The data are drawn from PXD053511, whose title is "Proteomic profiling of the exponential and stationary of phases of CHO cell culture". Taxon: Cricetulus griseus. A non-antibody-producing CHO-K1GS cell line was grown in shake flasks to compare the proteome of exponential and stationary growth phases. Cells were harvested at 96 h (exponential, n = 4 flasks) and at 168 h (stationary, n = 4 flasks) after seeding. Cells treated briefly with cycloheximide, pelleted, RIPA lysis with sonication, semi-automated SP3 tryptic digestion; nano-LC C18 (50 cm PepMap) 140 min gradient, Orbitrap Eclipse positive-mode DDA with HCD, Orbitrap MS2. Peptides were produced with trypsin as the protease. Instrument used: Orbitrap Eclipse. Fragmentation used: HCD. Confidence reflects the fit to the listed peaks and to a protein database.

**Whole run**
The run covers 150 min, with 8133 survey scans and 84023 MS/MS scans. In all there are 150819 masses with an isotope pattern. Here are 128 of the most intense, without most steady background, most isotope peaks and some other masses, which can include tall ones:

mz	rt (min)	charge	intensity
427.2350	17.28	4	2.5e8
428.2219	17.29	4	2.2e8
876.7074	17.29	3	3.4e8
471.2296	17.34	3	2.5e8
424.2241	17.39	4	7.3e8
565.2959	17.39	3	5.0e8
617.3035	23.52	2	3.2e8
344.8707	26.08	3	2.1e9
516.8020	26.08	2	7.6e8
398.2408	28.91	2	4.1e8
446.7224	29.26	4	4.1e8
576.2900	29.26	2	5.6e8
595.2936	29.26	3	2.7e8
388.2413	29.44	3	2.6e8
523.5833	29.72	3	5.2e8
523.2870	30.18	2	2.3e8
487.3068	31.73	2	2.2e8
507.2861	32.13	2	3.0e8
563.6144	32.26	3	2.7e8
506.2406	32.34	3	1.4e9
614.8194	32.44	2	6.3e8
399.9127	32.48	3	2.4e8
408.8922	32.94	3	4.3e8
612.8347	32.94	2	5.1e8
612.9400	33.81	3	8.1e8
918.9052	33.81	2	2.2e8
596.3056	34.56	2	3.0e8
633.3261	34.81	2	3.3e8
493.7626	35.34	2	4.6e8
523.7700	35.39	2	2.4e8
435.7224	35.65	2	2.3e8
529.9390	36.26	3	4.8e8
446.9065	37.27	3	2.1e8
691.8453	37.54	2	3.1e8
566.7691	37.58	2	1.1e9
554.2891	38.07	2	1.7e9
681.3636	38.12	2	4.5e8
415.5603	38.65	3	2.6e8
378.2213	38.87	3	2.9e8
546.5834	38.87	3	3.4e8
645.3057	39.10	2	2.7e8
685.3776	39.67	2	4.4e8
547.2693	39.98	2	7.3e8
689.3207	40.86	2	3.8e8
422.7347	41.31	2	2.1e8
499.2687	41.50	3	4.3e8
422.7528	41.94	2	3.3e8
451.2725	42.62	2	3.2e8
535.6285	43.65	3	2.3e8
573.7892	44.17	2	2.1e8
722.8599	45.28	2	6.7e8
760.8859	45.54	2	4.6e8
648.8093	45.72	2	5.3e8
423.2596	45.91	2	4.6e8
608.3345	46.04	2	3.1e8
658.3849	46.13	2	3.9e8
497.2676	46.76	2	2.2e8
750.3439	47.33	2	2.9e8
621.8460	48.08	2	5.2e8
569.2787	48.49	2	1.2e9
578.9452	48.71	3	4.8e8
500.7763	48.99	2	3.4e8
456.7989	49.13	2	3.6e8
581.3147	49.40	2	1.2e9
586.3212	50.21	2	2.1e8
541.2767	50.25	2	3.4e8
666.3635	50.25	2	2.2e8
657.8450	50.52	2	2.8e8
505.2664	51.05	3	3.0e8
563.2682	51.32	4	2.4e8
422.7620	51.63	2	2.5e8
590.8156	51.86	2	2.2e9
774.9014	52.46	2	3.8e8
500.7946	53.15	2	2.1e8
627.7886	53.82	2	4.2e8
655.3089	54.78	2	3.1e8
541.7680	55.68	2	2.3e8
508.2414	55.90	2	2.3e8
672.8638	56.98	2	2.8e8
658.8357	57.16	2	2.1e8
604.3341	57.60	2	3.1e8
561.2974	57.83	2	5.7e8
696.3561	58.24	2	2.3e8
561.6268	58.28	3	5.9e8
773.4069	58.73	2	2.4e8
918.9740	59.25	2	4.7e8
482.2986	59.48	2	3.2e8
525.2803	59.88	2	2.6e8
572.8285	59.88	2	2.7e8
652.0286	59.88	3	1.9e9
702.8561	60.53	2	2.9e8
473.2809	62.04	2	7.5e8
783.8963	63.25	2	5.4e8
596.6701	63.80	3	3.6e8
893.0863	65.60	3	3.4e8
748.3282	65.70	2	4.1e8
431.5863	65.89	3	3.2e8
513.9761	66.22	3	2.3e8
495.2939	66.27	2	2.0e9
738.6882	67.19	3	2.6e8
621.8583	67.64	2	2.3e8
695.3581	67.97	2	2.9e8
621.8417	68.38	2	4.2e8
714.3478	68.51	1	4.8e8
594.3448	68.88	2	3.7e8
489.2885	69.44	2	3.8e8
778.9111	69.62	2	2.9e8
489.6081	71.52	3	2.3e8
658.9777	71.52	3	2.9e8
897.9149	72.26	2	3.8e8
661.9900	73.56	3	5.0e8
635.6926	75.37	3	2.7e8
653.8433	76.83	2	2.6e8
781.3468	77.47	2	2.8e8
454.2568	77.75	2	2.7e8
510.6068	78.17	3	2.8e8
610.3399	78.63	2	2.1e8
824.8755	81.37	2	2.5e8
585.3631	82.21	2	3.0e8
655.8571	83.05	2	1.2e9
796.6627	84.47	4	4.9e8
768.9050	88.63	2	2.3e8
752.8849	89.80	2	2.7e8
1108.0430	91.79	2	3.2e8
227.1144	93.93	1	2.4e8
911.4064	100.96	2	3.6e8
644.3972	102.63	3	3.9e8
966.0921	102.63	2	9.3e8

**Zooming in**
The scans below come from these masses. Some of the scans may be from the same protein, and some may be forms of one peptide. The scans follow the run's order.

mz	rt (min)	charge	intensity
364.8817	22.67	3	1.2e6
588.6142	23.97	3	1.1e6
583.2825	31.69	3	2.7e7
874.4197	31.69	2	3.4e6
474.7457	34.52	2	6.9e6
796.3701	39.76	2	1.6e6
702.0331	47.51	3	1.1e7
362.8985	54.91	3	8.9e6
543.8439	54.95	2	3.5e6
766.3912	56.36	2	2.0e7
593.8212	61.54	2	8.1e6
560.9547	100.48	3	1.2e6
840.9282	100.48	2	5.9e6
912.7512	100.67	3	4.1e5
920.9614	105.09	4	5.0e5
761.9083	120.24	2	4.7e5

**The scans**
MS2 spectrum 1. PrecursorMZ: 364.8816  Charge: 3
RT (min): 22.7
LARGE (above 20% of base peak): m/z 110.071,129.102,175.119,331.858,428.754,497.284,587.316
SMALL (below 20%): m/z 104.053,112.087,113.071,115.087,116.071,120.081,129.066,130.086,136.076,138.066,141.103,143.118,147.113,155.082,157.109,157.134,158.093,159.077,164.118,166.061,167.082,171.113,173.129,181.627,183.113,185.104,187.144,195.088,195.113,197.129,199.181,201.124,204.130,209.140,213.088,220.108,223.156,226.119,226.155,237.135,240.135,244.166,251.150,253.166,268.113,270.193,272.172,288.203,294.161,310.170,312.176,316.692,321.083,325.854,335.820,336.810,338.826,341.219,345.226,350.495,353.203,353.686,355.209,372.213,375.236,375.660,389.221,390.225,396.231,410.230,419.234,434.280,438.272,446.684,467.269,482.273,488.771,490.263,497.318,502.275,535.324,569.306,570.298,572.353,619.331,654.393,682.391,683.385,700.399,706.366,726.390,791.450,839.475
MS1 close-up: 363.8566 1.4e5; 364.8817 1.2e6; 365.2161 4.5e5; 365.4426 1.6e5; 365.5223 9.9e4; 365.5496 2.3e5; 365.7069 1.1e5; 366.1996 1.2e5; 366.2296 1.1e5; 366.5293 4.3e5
Ranked matches: {"VHLRPDSLR": 0.99}
Assignments: 331.858: y8+++, 428.754: y7++, 497.284: y8++, 110.071: imm(H), 175.119: y1, 587.316: y5, 375.236: y3, 237.135: b2, 372.213: y6++, 482.273: internal-LRPD, 488.771: y8-NH3++, 209.140: a2, 223.156: internal-HL-CO, 158.093: y1-NH3, 294.161: y5++, 251.150: internal-HL, 569.306: y5-H2O, 173.129: internal-SL-CO, 112.087: imm(R-NH3), 490.263: y4, 288.203: y2, 726.390: y6-NH3, 839.475: y7-NH3, 270.193: y2-H2O, 201.124: internal-SL, 183.113: internal-SL-H2O, 157.109: y1-H2O, 213.088: internal-PD

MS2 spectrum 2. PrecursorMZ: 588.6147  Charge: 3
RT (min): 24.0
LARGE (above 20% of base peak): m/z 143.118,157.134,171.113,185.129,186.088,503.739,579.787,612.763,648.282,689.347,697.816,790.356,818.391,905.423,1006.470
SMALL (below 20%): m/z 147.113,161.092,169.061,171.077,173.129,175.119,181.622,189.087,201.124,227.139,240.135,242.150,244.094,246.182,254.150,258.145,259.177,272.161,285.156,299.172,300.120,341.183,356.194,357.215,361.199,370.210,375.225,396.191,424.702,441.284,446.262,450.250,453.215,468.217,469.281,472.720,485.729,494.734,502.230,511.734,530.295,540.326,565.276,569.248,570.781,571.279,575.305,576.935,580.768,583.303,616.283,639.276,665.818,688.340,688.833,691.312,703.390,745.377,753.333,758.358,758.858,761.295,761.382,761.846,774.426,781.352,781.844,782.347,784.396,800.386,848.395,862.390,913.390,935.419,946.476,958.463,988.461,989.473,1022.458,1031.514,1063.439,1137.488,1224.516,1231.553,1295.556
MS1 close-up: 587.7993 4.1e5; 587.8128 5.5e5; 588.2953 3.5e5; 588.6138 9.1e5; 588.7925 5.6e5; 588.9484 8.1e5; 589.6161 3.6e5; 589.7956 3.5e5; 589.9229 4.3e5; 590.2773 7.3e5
Ranked matches: {"ALGQVASDSSGPEDM[Oxidation]KR": 0.99}
Assignments: 790.356: y15++, 648.282: y12++, 157.134: a2, 697.816: y13++, 185.129: b2, 612.763: y11++, 848.395: y7, 758.858: y15-CH4SO++ iso1, 175.119: y1, 782.347: y15-NH3++ iso1, 758.358: y15-CH4SO++, 511.734: y9++, 781.844: y15-NH3++, 616.283: y12-CH4SO++, 285.156: internal-GQV, 1022.458: y9, 1224.516: y11, 569.248: y10++, 1295.556: y12, 935.419: y8, 396.191: y6++, 370.210: b4, 242.150: b3, 424.702: y7++, 665.818: y13-CH4SO++, 469.281: b5, 299.172: internal-LGQ, 580.768: y11-CH4SO++, 784.396: y7-CH4SO, 240.135: internal-VAS-H2O, 468.217: y8++, 356.194: internal-GQVA, 450.250: y3, 565.276: y4, 1137.488: y10, 761.846: y14++, 639.276: y12-H2O++, 441.284: a5, 753.333: y14-NH3++, 1231.553: y12-CH4SO, 781.352: y15-H2O++, 258.145: internal-VAS, 958.463: y9-CH4SO
Likely interfering peptide: GITSENEAEVK (2+), giving 147.113: y1, 171.113: b2, 246.182: y2, 272.161: b3, 375.225: y3, 446.262: y4, 575.305: y5, 689.347: y6, 818.391: y7, 905.423: y8, 1006.470: y9

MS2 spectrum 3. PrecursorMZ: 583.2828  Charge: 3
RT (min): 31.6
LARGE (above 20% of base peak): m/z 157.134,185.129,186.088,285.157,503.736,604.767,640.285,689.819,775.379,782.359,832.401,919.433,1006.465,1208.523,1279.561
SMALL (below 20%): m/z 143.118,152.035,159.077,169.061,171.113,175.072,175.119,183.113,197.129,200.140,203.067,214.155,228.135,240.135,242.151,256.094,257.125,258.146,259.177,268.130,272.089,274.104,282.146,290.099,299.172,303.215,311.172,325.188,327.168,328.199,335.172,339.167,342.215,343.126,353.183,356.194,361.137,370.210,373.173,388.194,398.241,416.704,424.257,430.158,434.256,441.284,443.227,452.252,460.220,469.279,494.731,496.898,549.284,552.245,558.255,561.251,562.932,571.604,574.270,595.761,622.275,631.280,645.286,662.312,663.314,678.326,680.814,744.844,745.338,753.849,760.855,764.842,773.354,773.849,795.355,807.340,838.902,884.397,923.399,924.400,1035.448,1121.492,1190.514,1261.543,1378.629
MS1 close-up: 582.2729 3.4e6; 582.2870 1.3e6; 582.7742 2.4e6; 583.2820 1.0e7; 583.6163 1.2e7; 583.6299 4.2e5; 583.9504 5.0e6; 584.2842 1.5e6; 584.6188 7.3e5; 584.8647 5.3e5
Relative to scan 2, the neutral mass is about 16.00 Da lighter. Shared peaks include that scan's b2, b3, b4, b5 and y1. Shifted by that mass, divided by the ion's charge: scan 2's y3 to 434.256, y4 to 549.284, y6++ to 388.194, y7 to 832.401, y7++ to 416.704.
Ranked matches: {"ALGQVASDSSGPEDMKR": 0.99}
Assignments: 640.285: y12++, 782.359: y15++, 157.134: a2, 689.819: y13++, 186.088: internal-GQ, 604.767: y11++, 185.129: b2, 832.401: y7, 1208.523: y11, 775.379: y6, 1006.465: y9, 919.433: y8, 1279.561: y12, 285.157: internal-GQV, 503.736: y9++, 1121.492: y10, 773.849: y15-NH3++, 434.256: y3, 561.251: y10++, 370.210: b4, 175.119: y1, 745.338: y14-NH3++, 416.704: y7++, 299.172: internal-LGQ, 549.284: y4, 631.280: y12-H2O++, 388.194: y6++, 460.220: y8++, 356.194: internal-GQVA, 242.151: b3, 171.113: internal-LG, 773.354: y15-H2O++, 469.279: b5, 1378.629: y13, 680.814: y13-H2O++, 753.849: y14++, 595.761: y11-H2O++, 744.844: y14-H2O++, 441.284: a5, 678.326: y5, 240.135: internal-VAS-H2O, 203.067: internal-SD, 303.215: y2, 143.118: internal-LG-CO, 200.140: internal-QV-CO, 274.104: internal-ASD, 256.094: internal-ASD-H2O, 373.173: internal-VASD, 452.252: b5-NH3, 353.183: b4-NH3, 342.215: a4, 838.902: y16++, 361.137: internal-ASDS, 159.077: internal-AS, 272.089: internal-SDS-H2O, 1190.514: y11-H2O, 228.135: internal-QV, 1261.543: y12-H2O, 258.146: internal-VAS, 552.245: y10-H2O++, 290.099: internal-SDS, 494.731: y9-H2O++, 175.072: internal-SS, 214.155: a3, 398.241: internal-LGQV

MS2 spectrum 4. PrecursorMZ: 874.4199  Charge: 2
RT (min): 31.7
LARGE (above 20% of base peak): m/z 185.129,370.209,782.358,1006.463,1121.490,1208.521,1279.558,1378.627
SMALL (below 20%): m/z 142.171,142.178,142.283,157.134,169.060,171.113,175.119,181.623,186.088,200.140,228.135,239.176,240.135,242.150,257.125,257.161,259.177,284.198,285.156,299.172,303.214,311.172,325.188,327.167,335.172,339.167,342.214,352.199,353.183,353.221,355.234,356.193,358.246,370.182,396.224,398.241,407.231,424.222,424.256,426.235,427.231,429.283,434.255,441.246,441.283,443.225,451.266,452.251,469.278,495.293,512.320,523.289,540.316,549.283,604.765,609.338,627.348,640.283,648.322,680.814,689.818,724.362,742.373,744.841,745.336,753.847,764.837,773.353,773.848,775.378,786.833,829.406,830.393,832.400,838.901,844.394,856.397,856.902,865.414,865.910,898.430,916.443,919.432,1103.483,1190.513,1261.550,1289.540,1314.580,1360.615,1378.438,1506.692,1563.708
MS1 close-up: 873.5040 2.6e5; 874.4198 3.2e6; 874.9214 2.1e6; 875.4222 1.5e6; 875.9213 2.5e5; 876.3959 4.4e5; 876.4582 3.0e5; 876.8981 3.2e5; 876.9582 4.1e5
The same neutral mass as scan 3, in a different charge state and at about the same time. Shared peaks include scan 3's y11++, y12, y12++, y13, y13++, y14++, y15++ and y16++.
Ranked matches: {"ALGQVASDSSGPEDMKR": 0.99}
Assignments: 1279.558: y12, 1208.521: y11, 1006.463: y9, 1378.627: y13, 782.358: y15++, 370.209: b4, 1121.490: y10, 185.129: b2, 434.255: y3, 832.400: y7, 919.432: y8, 469.278: b5, 175.119: y1, 157.134: a2, 865.910: prec-NH3++, 186.088: internal-GQ, 441.283: a5, 865.414: prec-H2O++, 775.378: y6, 285.156: internal-GQV, 689.818: y13++, 356.193: internal-GQVA, 299.172: internal-LGQ, 540.316: b6, 549.283: y4, 1563.708: y15, 838.901: y16++, 452.251: b5-NH3, 640.283: y12++, 1261.550: y12-H2O, 742.373: b8, 745.336: y14-NH3++, 753.847: y14++, 773.848: y15-NH3++, 242.150: b3, 342.214: a4, 523.289: b6-NH3, 512.320: a6, 303.214: y2, 1360.615: y13-H2O, 1190.513: y11-H2O, 773.353: y15-H2O++, 604.765: y11++, 1314.580: b14, 353.183: b4-NH3, 744.841: y14-H2O++, 171.113: internal-LG, 680.814: y13-H2O++, 627.348: b7, 830.393: y16-NH3++, 1103.483: y10-H2O, 724.362: b8-H2O, 829.406: b9, 398.241: internal-LGQV, 228.135: internal-QV, 200.140: internal-QV-CO, 451.266: b5-H2O, 898.430: b10-H2O, 916.443: b10, 1506.692: y14, 609.338: b7-H2O, 352.199: b4-H2O

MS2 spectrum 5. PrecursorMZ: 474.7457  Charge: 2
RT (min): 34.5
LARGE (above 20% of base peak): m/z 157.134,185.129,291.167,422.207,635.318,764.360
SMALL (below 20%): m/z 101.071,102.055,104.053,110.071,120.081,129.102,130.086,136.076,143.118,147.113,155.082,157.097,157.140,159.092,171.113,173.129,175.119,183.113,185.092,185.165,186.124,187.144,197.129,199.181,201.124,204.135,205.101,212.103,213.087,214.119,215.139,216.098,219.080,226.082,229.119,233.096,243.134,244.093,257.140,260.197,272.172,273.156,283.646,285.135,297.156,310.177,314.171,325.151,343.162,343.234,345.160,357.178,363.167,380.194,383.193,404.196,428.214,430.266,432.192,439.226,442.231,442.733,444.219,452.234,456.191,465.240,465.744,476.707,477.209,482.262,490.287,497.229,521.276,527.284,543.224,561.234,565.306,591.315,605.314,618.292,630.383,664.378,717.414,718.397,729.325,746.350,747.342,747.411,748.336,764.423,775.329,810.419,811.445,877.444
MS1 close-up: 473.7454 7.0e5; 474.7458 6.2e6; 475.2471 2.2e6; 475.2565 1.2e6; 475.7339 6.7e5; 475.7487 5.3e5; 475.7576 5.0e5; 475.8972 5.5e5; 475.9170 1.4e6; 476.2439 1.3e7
Ranked matches: {"ALENVMSGK": 0.99}
Assignments: 157.134: a2, 764.360: y7, 185.129: b2, 635.318: y6, 291.167: y3, 422.207: y4, 746.350: y7-H2O, 129.102: y1-H2O, 521.276: y5, 147.113: y1, 343.162: internal-ENV, 204.135: y2, 215.139: internal-LE-CO, 747.342: y7-NH3, 325.151: internal-ENV-H2O, 243.134: internal-LE, 439.226: y8++, 877.444: y8, 244.093: internal-EN, 130.086: y1-NH3, 102.055: imm(E), 186.124: y2-H2O, 214.119: internal-NV, 314.171: b3, 104.053: imm(M), 404.196: y4-H2O, 618.292: y6-NH3, 527.284: b5, 226.082: internal-EN-H2O, 428.214: b4, 357.178: internal-LEN, 273.156: y3-H2O, 345.160: internal-NVM, 465.744: prec-H2O++, 432.192: internal-NVMS, 219.080: internal-MS, 216.098: internal-EN-CO

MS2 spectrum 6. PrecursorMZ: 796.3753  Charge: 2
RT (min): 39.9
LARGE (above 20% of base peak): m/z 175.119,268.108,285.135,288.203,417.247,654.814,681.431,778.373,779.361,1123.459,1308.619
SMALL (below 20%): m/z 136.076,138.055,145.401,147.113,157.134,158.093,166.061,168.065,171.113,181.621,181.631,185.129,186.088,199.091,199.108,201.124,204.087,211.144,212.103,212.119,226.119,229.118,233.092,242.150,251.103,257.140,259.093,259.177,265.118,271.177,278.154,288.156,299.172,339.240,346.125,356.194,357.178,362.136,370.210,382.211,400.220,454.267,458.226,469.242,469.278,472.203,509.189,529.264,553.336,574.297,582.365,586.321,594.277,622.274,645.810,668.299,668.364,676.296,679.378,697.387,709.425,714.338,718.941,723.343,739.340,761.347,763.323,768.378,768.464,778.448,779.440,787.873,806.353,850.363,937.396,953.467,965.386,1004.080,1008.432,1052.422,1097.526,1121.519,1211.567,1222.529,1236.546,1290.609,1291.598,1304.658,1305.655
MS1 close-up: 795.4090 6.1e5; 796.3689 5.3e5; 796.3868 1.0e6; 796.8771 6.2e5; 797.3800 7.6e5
Compared with scan 4, this peptide measures about 156.09 Da lighter. Recurring here: scan 4's b2, b3, b4 and b5. Shifted by that mass: that scan's y7 to 676.296 (y6 here), y9 to 850.363 (y8 here), y10 to 965.386 (y9 here), y11 to 1052.422 (y10 here), y12 to 1123.459 (y11 here).
Ranked matches: {"ALGQVASDSSGPEDMK": 0.90}
Assignments: 1123.459: y11, 1052.422: y10, 1222.529: y12, 185.129: b2, 157.134: a2, 370.210: b4, 850.363: y8, 147.113: y1, 469.278: b5, 965.386: y9, 763.323: y7, 278.154: y2, 242.150: b3, 676.296: y6

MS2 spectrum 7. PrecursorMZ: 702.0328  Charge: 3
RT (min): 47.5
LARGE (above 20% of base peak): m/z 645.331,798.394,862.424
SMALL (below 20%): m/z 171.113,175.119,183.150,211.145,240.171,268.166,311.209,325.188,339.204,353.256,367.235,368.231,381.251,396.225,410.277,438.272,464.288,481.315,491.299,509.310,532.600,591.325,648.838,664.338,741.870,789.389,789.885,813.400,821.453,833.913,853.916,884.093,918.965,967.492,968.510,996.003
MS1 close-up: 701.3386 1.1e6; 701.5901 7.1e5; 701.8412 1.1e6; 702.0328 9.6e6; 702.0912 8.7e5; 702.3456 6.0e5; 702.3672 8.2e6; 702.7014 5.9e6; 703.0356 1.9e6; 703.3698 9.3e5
Ranked matches: none found

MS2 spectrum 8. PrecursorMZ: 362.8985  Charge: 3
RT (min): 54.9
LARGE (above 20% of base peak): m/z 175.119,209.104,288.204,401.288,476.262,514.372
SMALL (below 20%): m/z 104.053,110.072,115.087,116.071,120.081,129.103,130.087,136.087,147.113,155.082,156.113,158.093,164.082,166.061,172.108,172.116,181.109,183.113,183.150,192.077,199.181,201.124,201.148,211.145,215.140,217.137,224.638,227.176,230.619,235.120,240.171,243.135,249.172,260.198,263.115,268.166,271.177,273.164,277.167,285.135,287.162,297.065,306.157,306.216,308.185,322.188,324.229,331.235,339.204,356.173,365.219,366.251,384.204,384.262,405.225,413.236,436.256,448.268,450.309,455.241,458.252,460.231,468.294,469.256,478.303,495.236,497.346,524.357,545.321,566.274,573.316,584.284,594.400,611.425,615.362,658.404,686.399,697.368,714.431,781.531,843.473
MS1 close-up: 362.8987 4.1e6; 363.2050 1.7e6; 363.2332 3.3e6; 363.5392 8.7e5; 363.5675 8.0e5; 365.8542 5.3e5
Ranked matches: {"AHPGLPILIR": 0.99}
Assignments: 401.288: y3, 476.262: b5, 209.104: b2, 514.372: y4, 175.119: y1, 288.204: y2, 611.425: y5, 448.268: a5, 183.150: internal-LP-CO, 199.181: internal-IL-CO, 155.082: internal-PG, 268.166: internal-PGL, 271.177: y2-NH3, 306.216: y5++, 110.072: imm(H), 181.109: a2, 227.176: internal-IL, 287.162: b6++, 384.262: y3-NH3, 211.145: internal-LP, 573.316: b6, 158.093: y1-NH3, 324.229: internal-LPI, 306.157: b3, 686.399: b7, 365.219: internal-PGLP, 478.303: internal-PGLPI, 781.531: y7, 545.321: a6, 405.225: internal-HPGL, 235.120: internal-HP, 658.404: a7, 458.252: b5-H2O, 201.148: y3++, 594.400: y5-NH3, 497.346: y4-NH3
Likely interfering peptide: MLEVFHAIK (3+), giving 147.113: y1, 260.198: y2, 331.235: y3, 468.294: y4, 615.362: y5, 714.431: y6, 843.473: y7

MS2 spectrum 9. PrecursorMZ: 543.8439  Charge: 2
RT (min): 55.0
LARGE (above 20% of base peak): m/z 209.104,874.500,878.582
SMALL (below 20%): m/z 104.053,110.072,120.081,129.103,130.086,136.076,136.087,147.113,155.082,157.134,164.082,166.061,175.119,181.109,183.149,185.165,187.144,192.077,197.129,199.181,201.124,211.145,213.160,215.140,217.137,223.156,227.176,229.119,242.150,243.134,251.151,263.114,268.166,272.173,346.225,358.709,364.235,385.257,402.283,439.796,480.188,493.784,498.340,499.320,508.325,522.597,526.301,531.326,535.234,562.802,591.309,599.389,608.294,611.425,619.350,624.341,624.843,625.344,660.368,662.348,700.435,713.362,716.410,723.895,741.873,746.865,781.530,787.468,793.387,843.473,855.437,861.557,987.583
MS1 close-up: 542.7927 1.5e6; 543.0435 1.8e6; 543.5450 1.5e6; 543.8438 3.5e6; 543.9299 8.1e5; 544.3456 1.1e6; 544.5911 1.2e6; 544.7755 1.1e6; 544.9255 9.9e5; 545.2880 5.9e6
Same neutral mass as scan 8, in a different charge state and at about the same time. The peaks in common include scan 8's b2, y1, y5 and y7.
Ranked matches: {"AHPGLPILIR": 0.99}
Assignments: 878.582: y8, 209.104: b2, 181.109: a2, 611.425: y5, 439.796: y8++, 110.072: imm(H), 175.119: y1, 781.530: y7, 199.181: internal-IL-CO, 268.166: internal-PGL, 155.082: internal-PG, 183.149: internal-LP-CO, 227.176: internal-IL, 508.325: y9++, 211.145: internal-LP, 861.557: y8-NH3
Likely interfering peptide: VLSSTTLLPR (2+), giving 213.160: b2, 272.173: y2, 385.257: y3, 498.340: y4, 599.389: y5, 700.435: y6, 787.468: y7, 874.500: y8, 987.583: y9

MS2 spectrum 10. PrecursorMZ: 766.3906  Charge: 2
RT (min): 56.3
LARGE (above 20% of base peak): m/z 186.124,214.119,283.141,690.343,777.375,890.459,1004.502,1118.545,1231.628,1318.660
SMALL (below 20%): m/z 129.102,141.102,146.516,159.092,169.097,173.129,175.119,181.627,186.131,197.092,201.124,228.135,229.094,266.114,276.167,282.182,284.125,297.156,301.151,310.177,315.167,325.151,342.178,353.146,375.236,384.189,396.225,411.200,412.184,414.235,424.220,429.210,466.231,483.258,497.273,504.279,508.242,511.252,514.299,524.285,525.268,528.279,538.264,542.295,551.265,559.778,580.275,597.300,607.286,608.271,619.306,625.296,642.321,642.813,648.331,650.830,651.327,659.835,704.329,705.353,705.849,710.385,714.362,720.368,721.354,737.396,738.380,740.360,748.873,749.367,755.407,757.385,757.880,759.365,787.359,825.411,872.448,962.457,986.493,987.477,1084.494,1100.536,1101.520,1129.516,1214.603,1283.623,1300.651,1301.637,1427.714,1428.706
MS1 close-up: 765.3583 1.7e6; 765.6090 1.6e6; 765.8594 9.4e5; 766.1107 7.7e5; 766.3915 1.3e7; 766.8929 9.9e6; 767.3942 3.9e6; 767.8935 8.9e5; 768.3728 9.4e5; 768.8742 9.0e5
Ranked matches: {"NVSLNNLSADEVTR": 0.99}
Assignments: 777.375: y7, 1318.660: y12, 1118.545: y10, 186.124: a2, 214.119: b2, 1004.502: y9, 890.459: y8, 283.141: b3-H2O, 1231.628: y11, 690.343: y6, 504.279: y4, 301.151: b3, 619.306: y5, 1301.637: y12-NH3, 1101.520: y10-NH3, 396.225: b4-H2O, 276.167: y2, 173.129: internal-SL-CO, 375.236: y3, 625.296: b6-NH3, 738.380: b7-NH3, 175.119: y1, 429.210: internal-SLNN, 642.321: b6, 757.880: prec-NH3++, 755.407: b7, 201.124: internal-SL, 229.094: internal-NN, 342.178: internal-LNN, 651.327: y12-NH3++, 315.167: internal-SLN, 987.477: y9-NH3, 528.279: b5, 1214.603: y11-NH3, 757.385: prec-H2O++, 1300.651: y12-H2O, 759.365: y7-H2O, 228.135: internal-LN, 197.092: b2-NH3, 414.235: b4, 511.252: b5-NH3, 284.125: b3-NH3, 551.265: y10-NH3++, 559.778: y10++, 650.830: y12-H2O++, 659.835: y12++, 1100.536: y10-H2O, 825.411: b8-NH3, 986.493: y9-H2O, 872.448: y8-H2O, 297.156: internal-SLN-H2O, 737.396: b7-H2O

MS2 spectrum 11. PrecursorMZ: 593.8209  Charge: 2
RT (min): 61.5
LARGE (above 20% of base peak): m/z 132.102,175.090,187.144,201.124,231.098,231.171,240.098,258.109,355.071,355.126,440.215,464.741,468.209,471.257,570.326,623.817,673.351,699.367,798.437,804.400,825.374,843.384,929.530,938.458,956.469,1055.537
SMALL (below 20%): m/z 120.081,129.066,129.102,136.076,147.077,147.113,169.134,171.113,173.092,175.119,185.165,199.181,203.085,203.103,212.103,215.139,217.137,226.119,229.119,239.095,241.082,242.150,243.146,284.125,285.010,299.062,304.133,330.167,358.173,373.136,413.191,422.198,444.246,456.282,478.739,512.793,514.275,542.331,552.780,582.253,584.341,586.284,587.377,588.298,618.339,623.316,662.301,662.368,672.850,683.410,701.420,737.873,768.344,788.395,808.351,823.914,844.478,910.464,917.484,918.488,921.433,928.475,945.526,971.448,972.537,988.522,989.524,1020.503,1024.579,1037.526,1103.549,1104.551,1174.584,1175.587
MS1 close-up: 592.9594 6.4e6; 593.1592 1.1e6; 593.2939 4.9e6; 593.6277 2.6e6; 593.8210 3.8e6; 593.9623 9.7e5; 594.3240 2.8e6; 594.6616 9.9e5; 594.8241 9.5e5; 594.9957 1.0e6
Ranked matches: {"EQDINKDLVI": 0.99}
Assignments: 938.458: b8-H2O, 825.374: b7-H2O, 956.469: b8, 132.102: y1, 240.098: b2-H2O, 843.384: b7, 355.126: b3-H2O, 231.171: y2, 471.257: internal-DINK, 258.109: b2, 468.209: b4-H2O, 929.530: y8, 1055.537: b9, 701.420: y6, 1037.526: b9-H2O, 456.282: internal-KDLV, 358.173: internal-NKD, 413.191: b7-H2O++, 373.136: b3, 928.475: a8, 241.082: b2-NH3, 422.198: b7++, 478.739: b8++, 683.410: y6-H2O, 582.253: b5-H2O, 587.377: y5

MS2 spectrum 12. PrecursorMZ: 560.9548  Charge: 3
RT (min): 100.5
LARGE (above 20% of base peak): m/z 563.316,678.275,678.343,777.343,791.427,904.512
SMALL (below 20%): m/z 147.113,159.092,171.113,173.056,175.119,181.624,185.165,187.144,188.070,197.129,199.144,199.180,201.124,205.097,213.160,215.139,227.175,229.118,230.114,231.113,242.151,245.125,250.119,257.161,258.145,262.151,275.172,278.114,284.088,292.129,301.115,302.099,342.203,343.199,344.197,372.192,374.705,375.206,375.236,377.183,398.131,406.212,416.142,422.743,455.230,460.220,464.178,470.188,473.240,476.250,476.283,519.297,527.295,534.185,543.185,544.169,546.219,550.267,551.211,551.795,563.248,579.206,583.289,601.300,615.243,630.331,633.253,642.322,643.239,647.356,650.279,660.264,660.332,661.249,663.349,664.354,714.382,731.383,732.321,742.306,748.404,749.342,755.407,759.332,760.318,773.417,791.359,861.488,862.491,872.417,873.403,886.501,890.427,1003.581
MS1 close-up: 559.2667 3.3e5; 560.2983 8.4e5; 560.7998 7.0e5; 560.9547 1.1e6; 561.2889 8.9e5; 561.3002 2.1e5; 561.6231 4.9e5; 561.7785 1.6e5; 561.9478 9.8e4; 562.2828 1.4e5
Ranked matches: {"DGENYVVLLDSTLSR": 0.99}
Assignments: 678.343: y6, 791.427: y7, 563.316: y5, 777.343: b7, 904.512: y8, 678.275: b6, 579.206: b5, 375.236: y3, 476.283: y4, 890.427: b8, 661.249: b6-NH3, 760.318: b7-NH3, 660.332: y6-H2O, 1003.581: y9, 262.151: y2, 377.183: internal-NYV, 229.118: internal-LD, 175.119: y1, 199.180: internal-LL-CO, 773.417: y7-H2O, 873.403: b8-NH3, 342.203: internal-LLD, 227.175: internal-LL, 759.332: b7-H2O, 660.264: b6-H2O, 416.142: b4, 215.139: internal-TL, 302.099: b3, 278.114: internal-NY, 185.165: internal-VL-CO, 187.144: internal-TL-CO, 201.124: internal-LS, 886.501: y8-H2O, 250.119: internal-NY-CO, 551.211: a5, 464.178: internal-GENY, 213.160: internal-VL, 173.056: b2, 284.088: b3-H2O, 650.279: a6, 476.250: internal-NYVV, 301.115: internal-GEN, 245.125: y2-NH3, 197.129: internal-TL-H2O, 398.131: b4-H2O, 199.144: internal-VV, 872.417: b8-H2O

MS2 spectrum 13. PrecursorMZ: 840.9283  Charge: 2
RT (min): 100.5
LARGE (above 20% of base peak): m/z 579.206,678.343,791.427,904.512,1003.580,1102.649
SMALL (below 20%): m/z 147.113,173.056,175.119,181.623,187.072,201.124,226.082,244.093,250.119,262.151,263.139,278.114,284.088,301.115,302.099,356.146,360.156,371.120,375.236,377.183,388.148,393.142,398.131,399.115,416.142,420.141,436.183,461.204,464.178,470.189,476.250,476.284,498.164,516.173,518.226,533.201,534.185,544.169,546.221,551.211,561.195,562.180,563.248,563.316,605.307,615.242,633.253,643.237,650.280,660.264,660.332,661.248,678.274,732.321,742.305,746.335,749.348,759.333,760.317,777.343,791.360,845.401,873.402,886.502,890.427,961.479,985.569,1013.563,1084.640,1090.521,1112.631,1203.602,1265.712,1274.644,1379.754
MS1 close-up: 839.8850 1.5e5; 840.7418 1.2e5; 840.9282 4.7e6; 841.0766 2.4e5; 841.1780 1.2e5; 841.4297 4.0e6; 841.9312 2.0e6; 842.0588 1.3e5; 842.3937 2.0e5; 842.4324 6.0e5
The same neutral mass as scan 12, at another charge and at about the same time. Recurring here: scan 12's y2, y3, y4, y5, y6, y7, y8 and y9.
Ranked matches: {"DGENYVVLLDSTLSR": 0.99}
Assignments: 1003.580: y9, 904.512: y8, 1102.649: y10, 791.427: y7, 678.343: y6, 579.206: b5, 563.316: y5, 1265.712: y11, 678.274: b6, 661.248: b6-NH3, 416.142: b4, 562.180: b5-NH3, 302.099: b3, 777.343: b7, 377.183: internal-NYV, 551.211: a5, 760.317: b7-NH3, 1379.754: y12, 278.114: internal-NY, 262.151: y2, 890.427: b8, 250.119: internal-NY-CO, 660.264: b6-H2O, 175.119: y1, 561.195: b5-H2O, 650.280: a6, 464.178: internal-GENY, 173.056: b2, 476.284: y4, 301.115: internal-GEN, 244.093: internal-EN, 284.088: b3-H2O, 399.115: b4-NH3, 375.236: y3, 398.131: b4-H2O, 187.072: internal-GE, 985.569: y9-H2O, 873.402: b8-NH3, 759.333: b7-H2O, 476.250: internal-NYVV, 749.348: a7, 886.502: y8-H2O, 201.124: internal-LS, 226.082: internal-EN-H2O, 263.139: internal-YV, 660.332: y6-H2O, 388.148: a4, 1084.640: y10-H2O

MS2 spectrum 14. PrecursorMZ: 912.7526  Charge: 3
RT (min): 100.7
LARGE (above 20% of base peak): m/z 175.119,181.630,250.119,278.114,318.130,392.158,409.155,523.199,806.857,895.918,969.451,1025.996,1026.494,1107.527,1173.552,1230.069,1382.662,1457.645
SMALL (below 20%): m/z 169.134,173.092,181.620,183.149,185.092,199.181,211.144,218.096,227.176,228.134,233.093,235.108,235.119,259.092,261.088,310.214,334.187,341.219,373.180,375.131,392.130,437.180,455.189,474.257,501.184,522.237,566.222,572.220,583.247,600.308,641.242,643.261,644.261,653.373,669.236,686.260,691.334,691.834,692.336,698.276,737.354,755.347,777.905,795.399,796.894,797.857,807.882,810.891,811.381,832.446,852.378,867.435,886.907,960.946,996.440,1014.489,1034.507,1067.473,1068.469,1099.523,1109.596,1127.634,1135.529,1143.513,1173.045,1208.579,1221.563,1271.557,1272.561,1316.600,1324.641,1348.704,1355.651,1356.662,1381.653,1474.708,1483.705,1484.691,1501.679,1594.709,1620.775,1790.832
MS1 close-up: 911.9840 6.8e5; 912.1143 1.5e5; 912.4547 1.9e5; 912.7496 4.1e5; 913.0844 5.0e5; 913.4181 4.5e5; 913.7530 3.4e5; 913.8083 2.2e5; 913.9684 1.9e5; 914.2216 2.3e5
Ranked matches: {"NYNMYIFPVHWQFGQLDQHPSD": 0.99}
Assignments: 278.114: b2, 250.119: a2, 895.918: y15++, 392.158: b3, 1107.527: y18++, 969.451: y16++, 1026.494: y17++ iso1, 318.130: y3, 523.199: b4, 1025.996: y17++, 1230.069: y20++, 1173.552: y19++ iso1, 409.155: internal-YNM, 1457.645: y12, 1143.513: y10, 797.857: y13++, 572.220: internal-YNMY, 261.088: b2-NH3, 996.440: y9, 455.189: y4, 1790.832: y15, 185.092: internal-PS, 698.276: y6, 1173.045: y19++, 686.260: b5, 334.187: internal-PVH, 960.946: y16-NH3++, 583.247: y5, 1594.709: y13, 375.131: b3-NH3, 1221.563: y20-NH3++, 1272.561: y11 iso1, 886.907: y15-H2O++, 235.119: internal-HP, 669.236: b5-NH3, 795.399: internal-PVHWQF, 1271.557: y11, 437.180: y4-H2O, 566.222: y5-NH3, 522.237: internal-NMYI

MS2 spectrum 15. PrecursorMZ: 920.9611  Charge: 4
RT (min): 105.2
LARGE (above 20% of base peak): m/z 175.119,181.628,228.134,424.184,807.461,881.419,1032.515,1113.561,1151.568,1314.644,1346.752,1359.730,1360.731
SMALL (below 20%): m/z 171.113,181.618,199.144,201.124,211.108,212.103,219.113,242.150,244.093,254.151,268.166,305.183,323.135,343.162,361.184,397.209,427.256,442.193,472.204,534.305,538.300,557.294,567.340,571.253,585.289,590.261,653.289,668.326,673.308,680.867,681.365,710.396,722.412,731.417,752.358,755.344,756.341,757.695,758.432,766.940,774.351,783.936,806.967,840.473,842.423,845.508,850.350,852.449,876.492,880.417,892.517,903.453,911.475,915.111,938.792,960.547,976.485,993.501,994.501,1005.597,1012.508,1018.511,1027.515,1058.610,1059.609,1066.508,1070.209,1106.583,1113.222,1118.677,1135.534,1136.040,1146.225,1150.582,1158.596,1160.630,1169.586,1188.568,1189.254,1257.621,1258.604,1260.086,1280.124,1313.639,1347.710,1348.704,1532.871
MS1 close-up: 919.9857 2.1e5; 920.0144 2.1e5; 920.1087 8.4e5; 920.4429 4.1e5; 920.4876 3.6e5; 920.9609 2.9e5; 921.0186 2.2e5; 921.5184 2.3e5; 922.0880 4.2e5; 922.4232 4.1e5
Ranked matches: none found

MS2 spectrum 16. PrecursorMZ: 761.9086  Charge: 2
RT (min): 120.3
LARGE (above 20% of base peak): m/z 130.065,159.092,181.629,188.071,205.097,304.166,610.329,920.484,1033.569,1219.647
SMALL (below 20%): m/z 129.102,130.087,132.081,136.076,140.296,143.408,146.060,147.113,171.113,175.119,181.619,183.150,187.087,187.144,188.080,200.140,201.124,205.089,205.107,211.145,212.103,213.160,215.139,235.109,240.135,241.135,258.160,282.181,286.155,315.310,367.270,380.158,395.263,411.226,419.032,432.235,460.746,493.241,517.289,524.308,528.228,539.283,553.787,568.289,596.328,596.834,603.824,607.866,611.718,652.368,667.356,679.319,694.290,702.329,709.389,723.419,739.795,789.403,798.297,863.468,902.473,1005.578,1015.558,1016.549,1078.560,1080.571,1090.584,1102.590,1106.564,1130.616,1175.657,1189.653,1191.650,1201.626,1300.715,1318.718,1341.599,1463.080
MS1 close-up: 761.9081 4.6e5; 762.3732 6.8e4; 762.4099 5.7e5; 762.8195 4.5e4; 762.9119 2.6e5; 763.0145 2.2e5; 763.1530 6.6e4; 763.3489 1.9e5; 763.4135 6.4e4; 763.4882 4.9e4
Ranked matches: {"LPALEQGPGGLWVW": 0.95}
Assignments: 159.092: imm(W), 1033.569: b11, 205.097: y1, 1219.647: b12, 304.166: y2, 920.484: b10, 1318.718: b13, 286.155: y2-H2O, 187.087: y1-H2O, 652.368: b6, 709.389: b7, 1016.549: b11-NH3, 1005.578: a11, 1015.558: b11-H2O, 282.181: b3, 1191.650: a12, 539.283: internal-PALEQ, 211.145: b2, 902.473: b10-H2O, 863.468: b9, 524.308: b5, 411.226: internal-PALE, 212.103: internal-GPG, 1300.715: b13-H2O, 395.263: b4, 171.113: internal-GL, 183.150: a2, 367.270: a4

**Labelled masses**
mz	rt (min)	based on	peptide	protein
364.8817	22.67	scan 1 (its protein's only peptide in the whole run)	VHLRPDSLR	Rnaseh2c (rests on one peptide)
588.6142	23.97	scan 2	ALGQVASDSSGPEDM[Oxidation]KR	Nodal modulator 1 (A0A3L7HFY2)
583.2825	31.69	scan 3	ALGQVASDSSGPEDMKR	Nodal modulator 1 (A0A3L7HFY2)
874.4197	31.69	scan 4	ALGQVASDSSGPEDMKR	Nodal modulator 1 (A0A3L7HFY2)
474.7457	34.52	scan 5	ALENVMSGK	Ndufa2
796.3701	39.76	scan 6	ALGQVASDSSGPEDMK	Nodal modulator 1 (A0A3L7HFY2)
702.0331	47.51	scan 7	no label	-
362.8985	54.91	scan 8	AHPGLPILIR	Ndufa2
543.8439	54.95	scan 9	AHPGLPILIR	Ndufa2
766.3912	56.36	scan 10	NVSLNNLSADEVTR	Ndufa2
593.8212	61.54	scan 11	EQDINKDLVI	Sparc
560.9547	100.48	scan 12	DGENYVVLLDSTLSR	Nodal modulator 1 (A0A3L7HFY2)
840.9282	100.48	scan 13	DGENYVVLLDSTLSR	Nodal modulator 1 (A0A3L7HFY2)
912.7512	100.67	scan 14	NYNMYIFPVHWQFGQLDQHPSD	Sparc
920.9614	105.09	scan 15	no label	-
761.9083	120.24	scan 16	LPALEQGPGGLWVW	Vars1

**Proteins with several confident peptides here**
- Scans 2, 3, 4, 6, 12 and 13: 3 peptides of Nodal modulator 1 (LOC100752363, A0A3L7HFY2). These scans cover residues 1101-1115 and 1191-1207 of its 1217 residues.
- Scans 5, 8, 9 and 10: 3 peptides of NADH dehydrogenase [ubiquinone] 1 alpha subcomplex subunit 2 (Ndufa2, G3I592). These scans cover residues 47-56 and 76-98 of its 99 residues.
- Scans 11 and 14: 2 peptides of SPARC (Sparc, A0A8C2MNY6). These scans cover residues 227-248 and 298-307 of its 307 residues.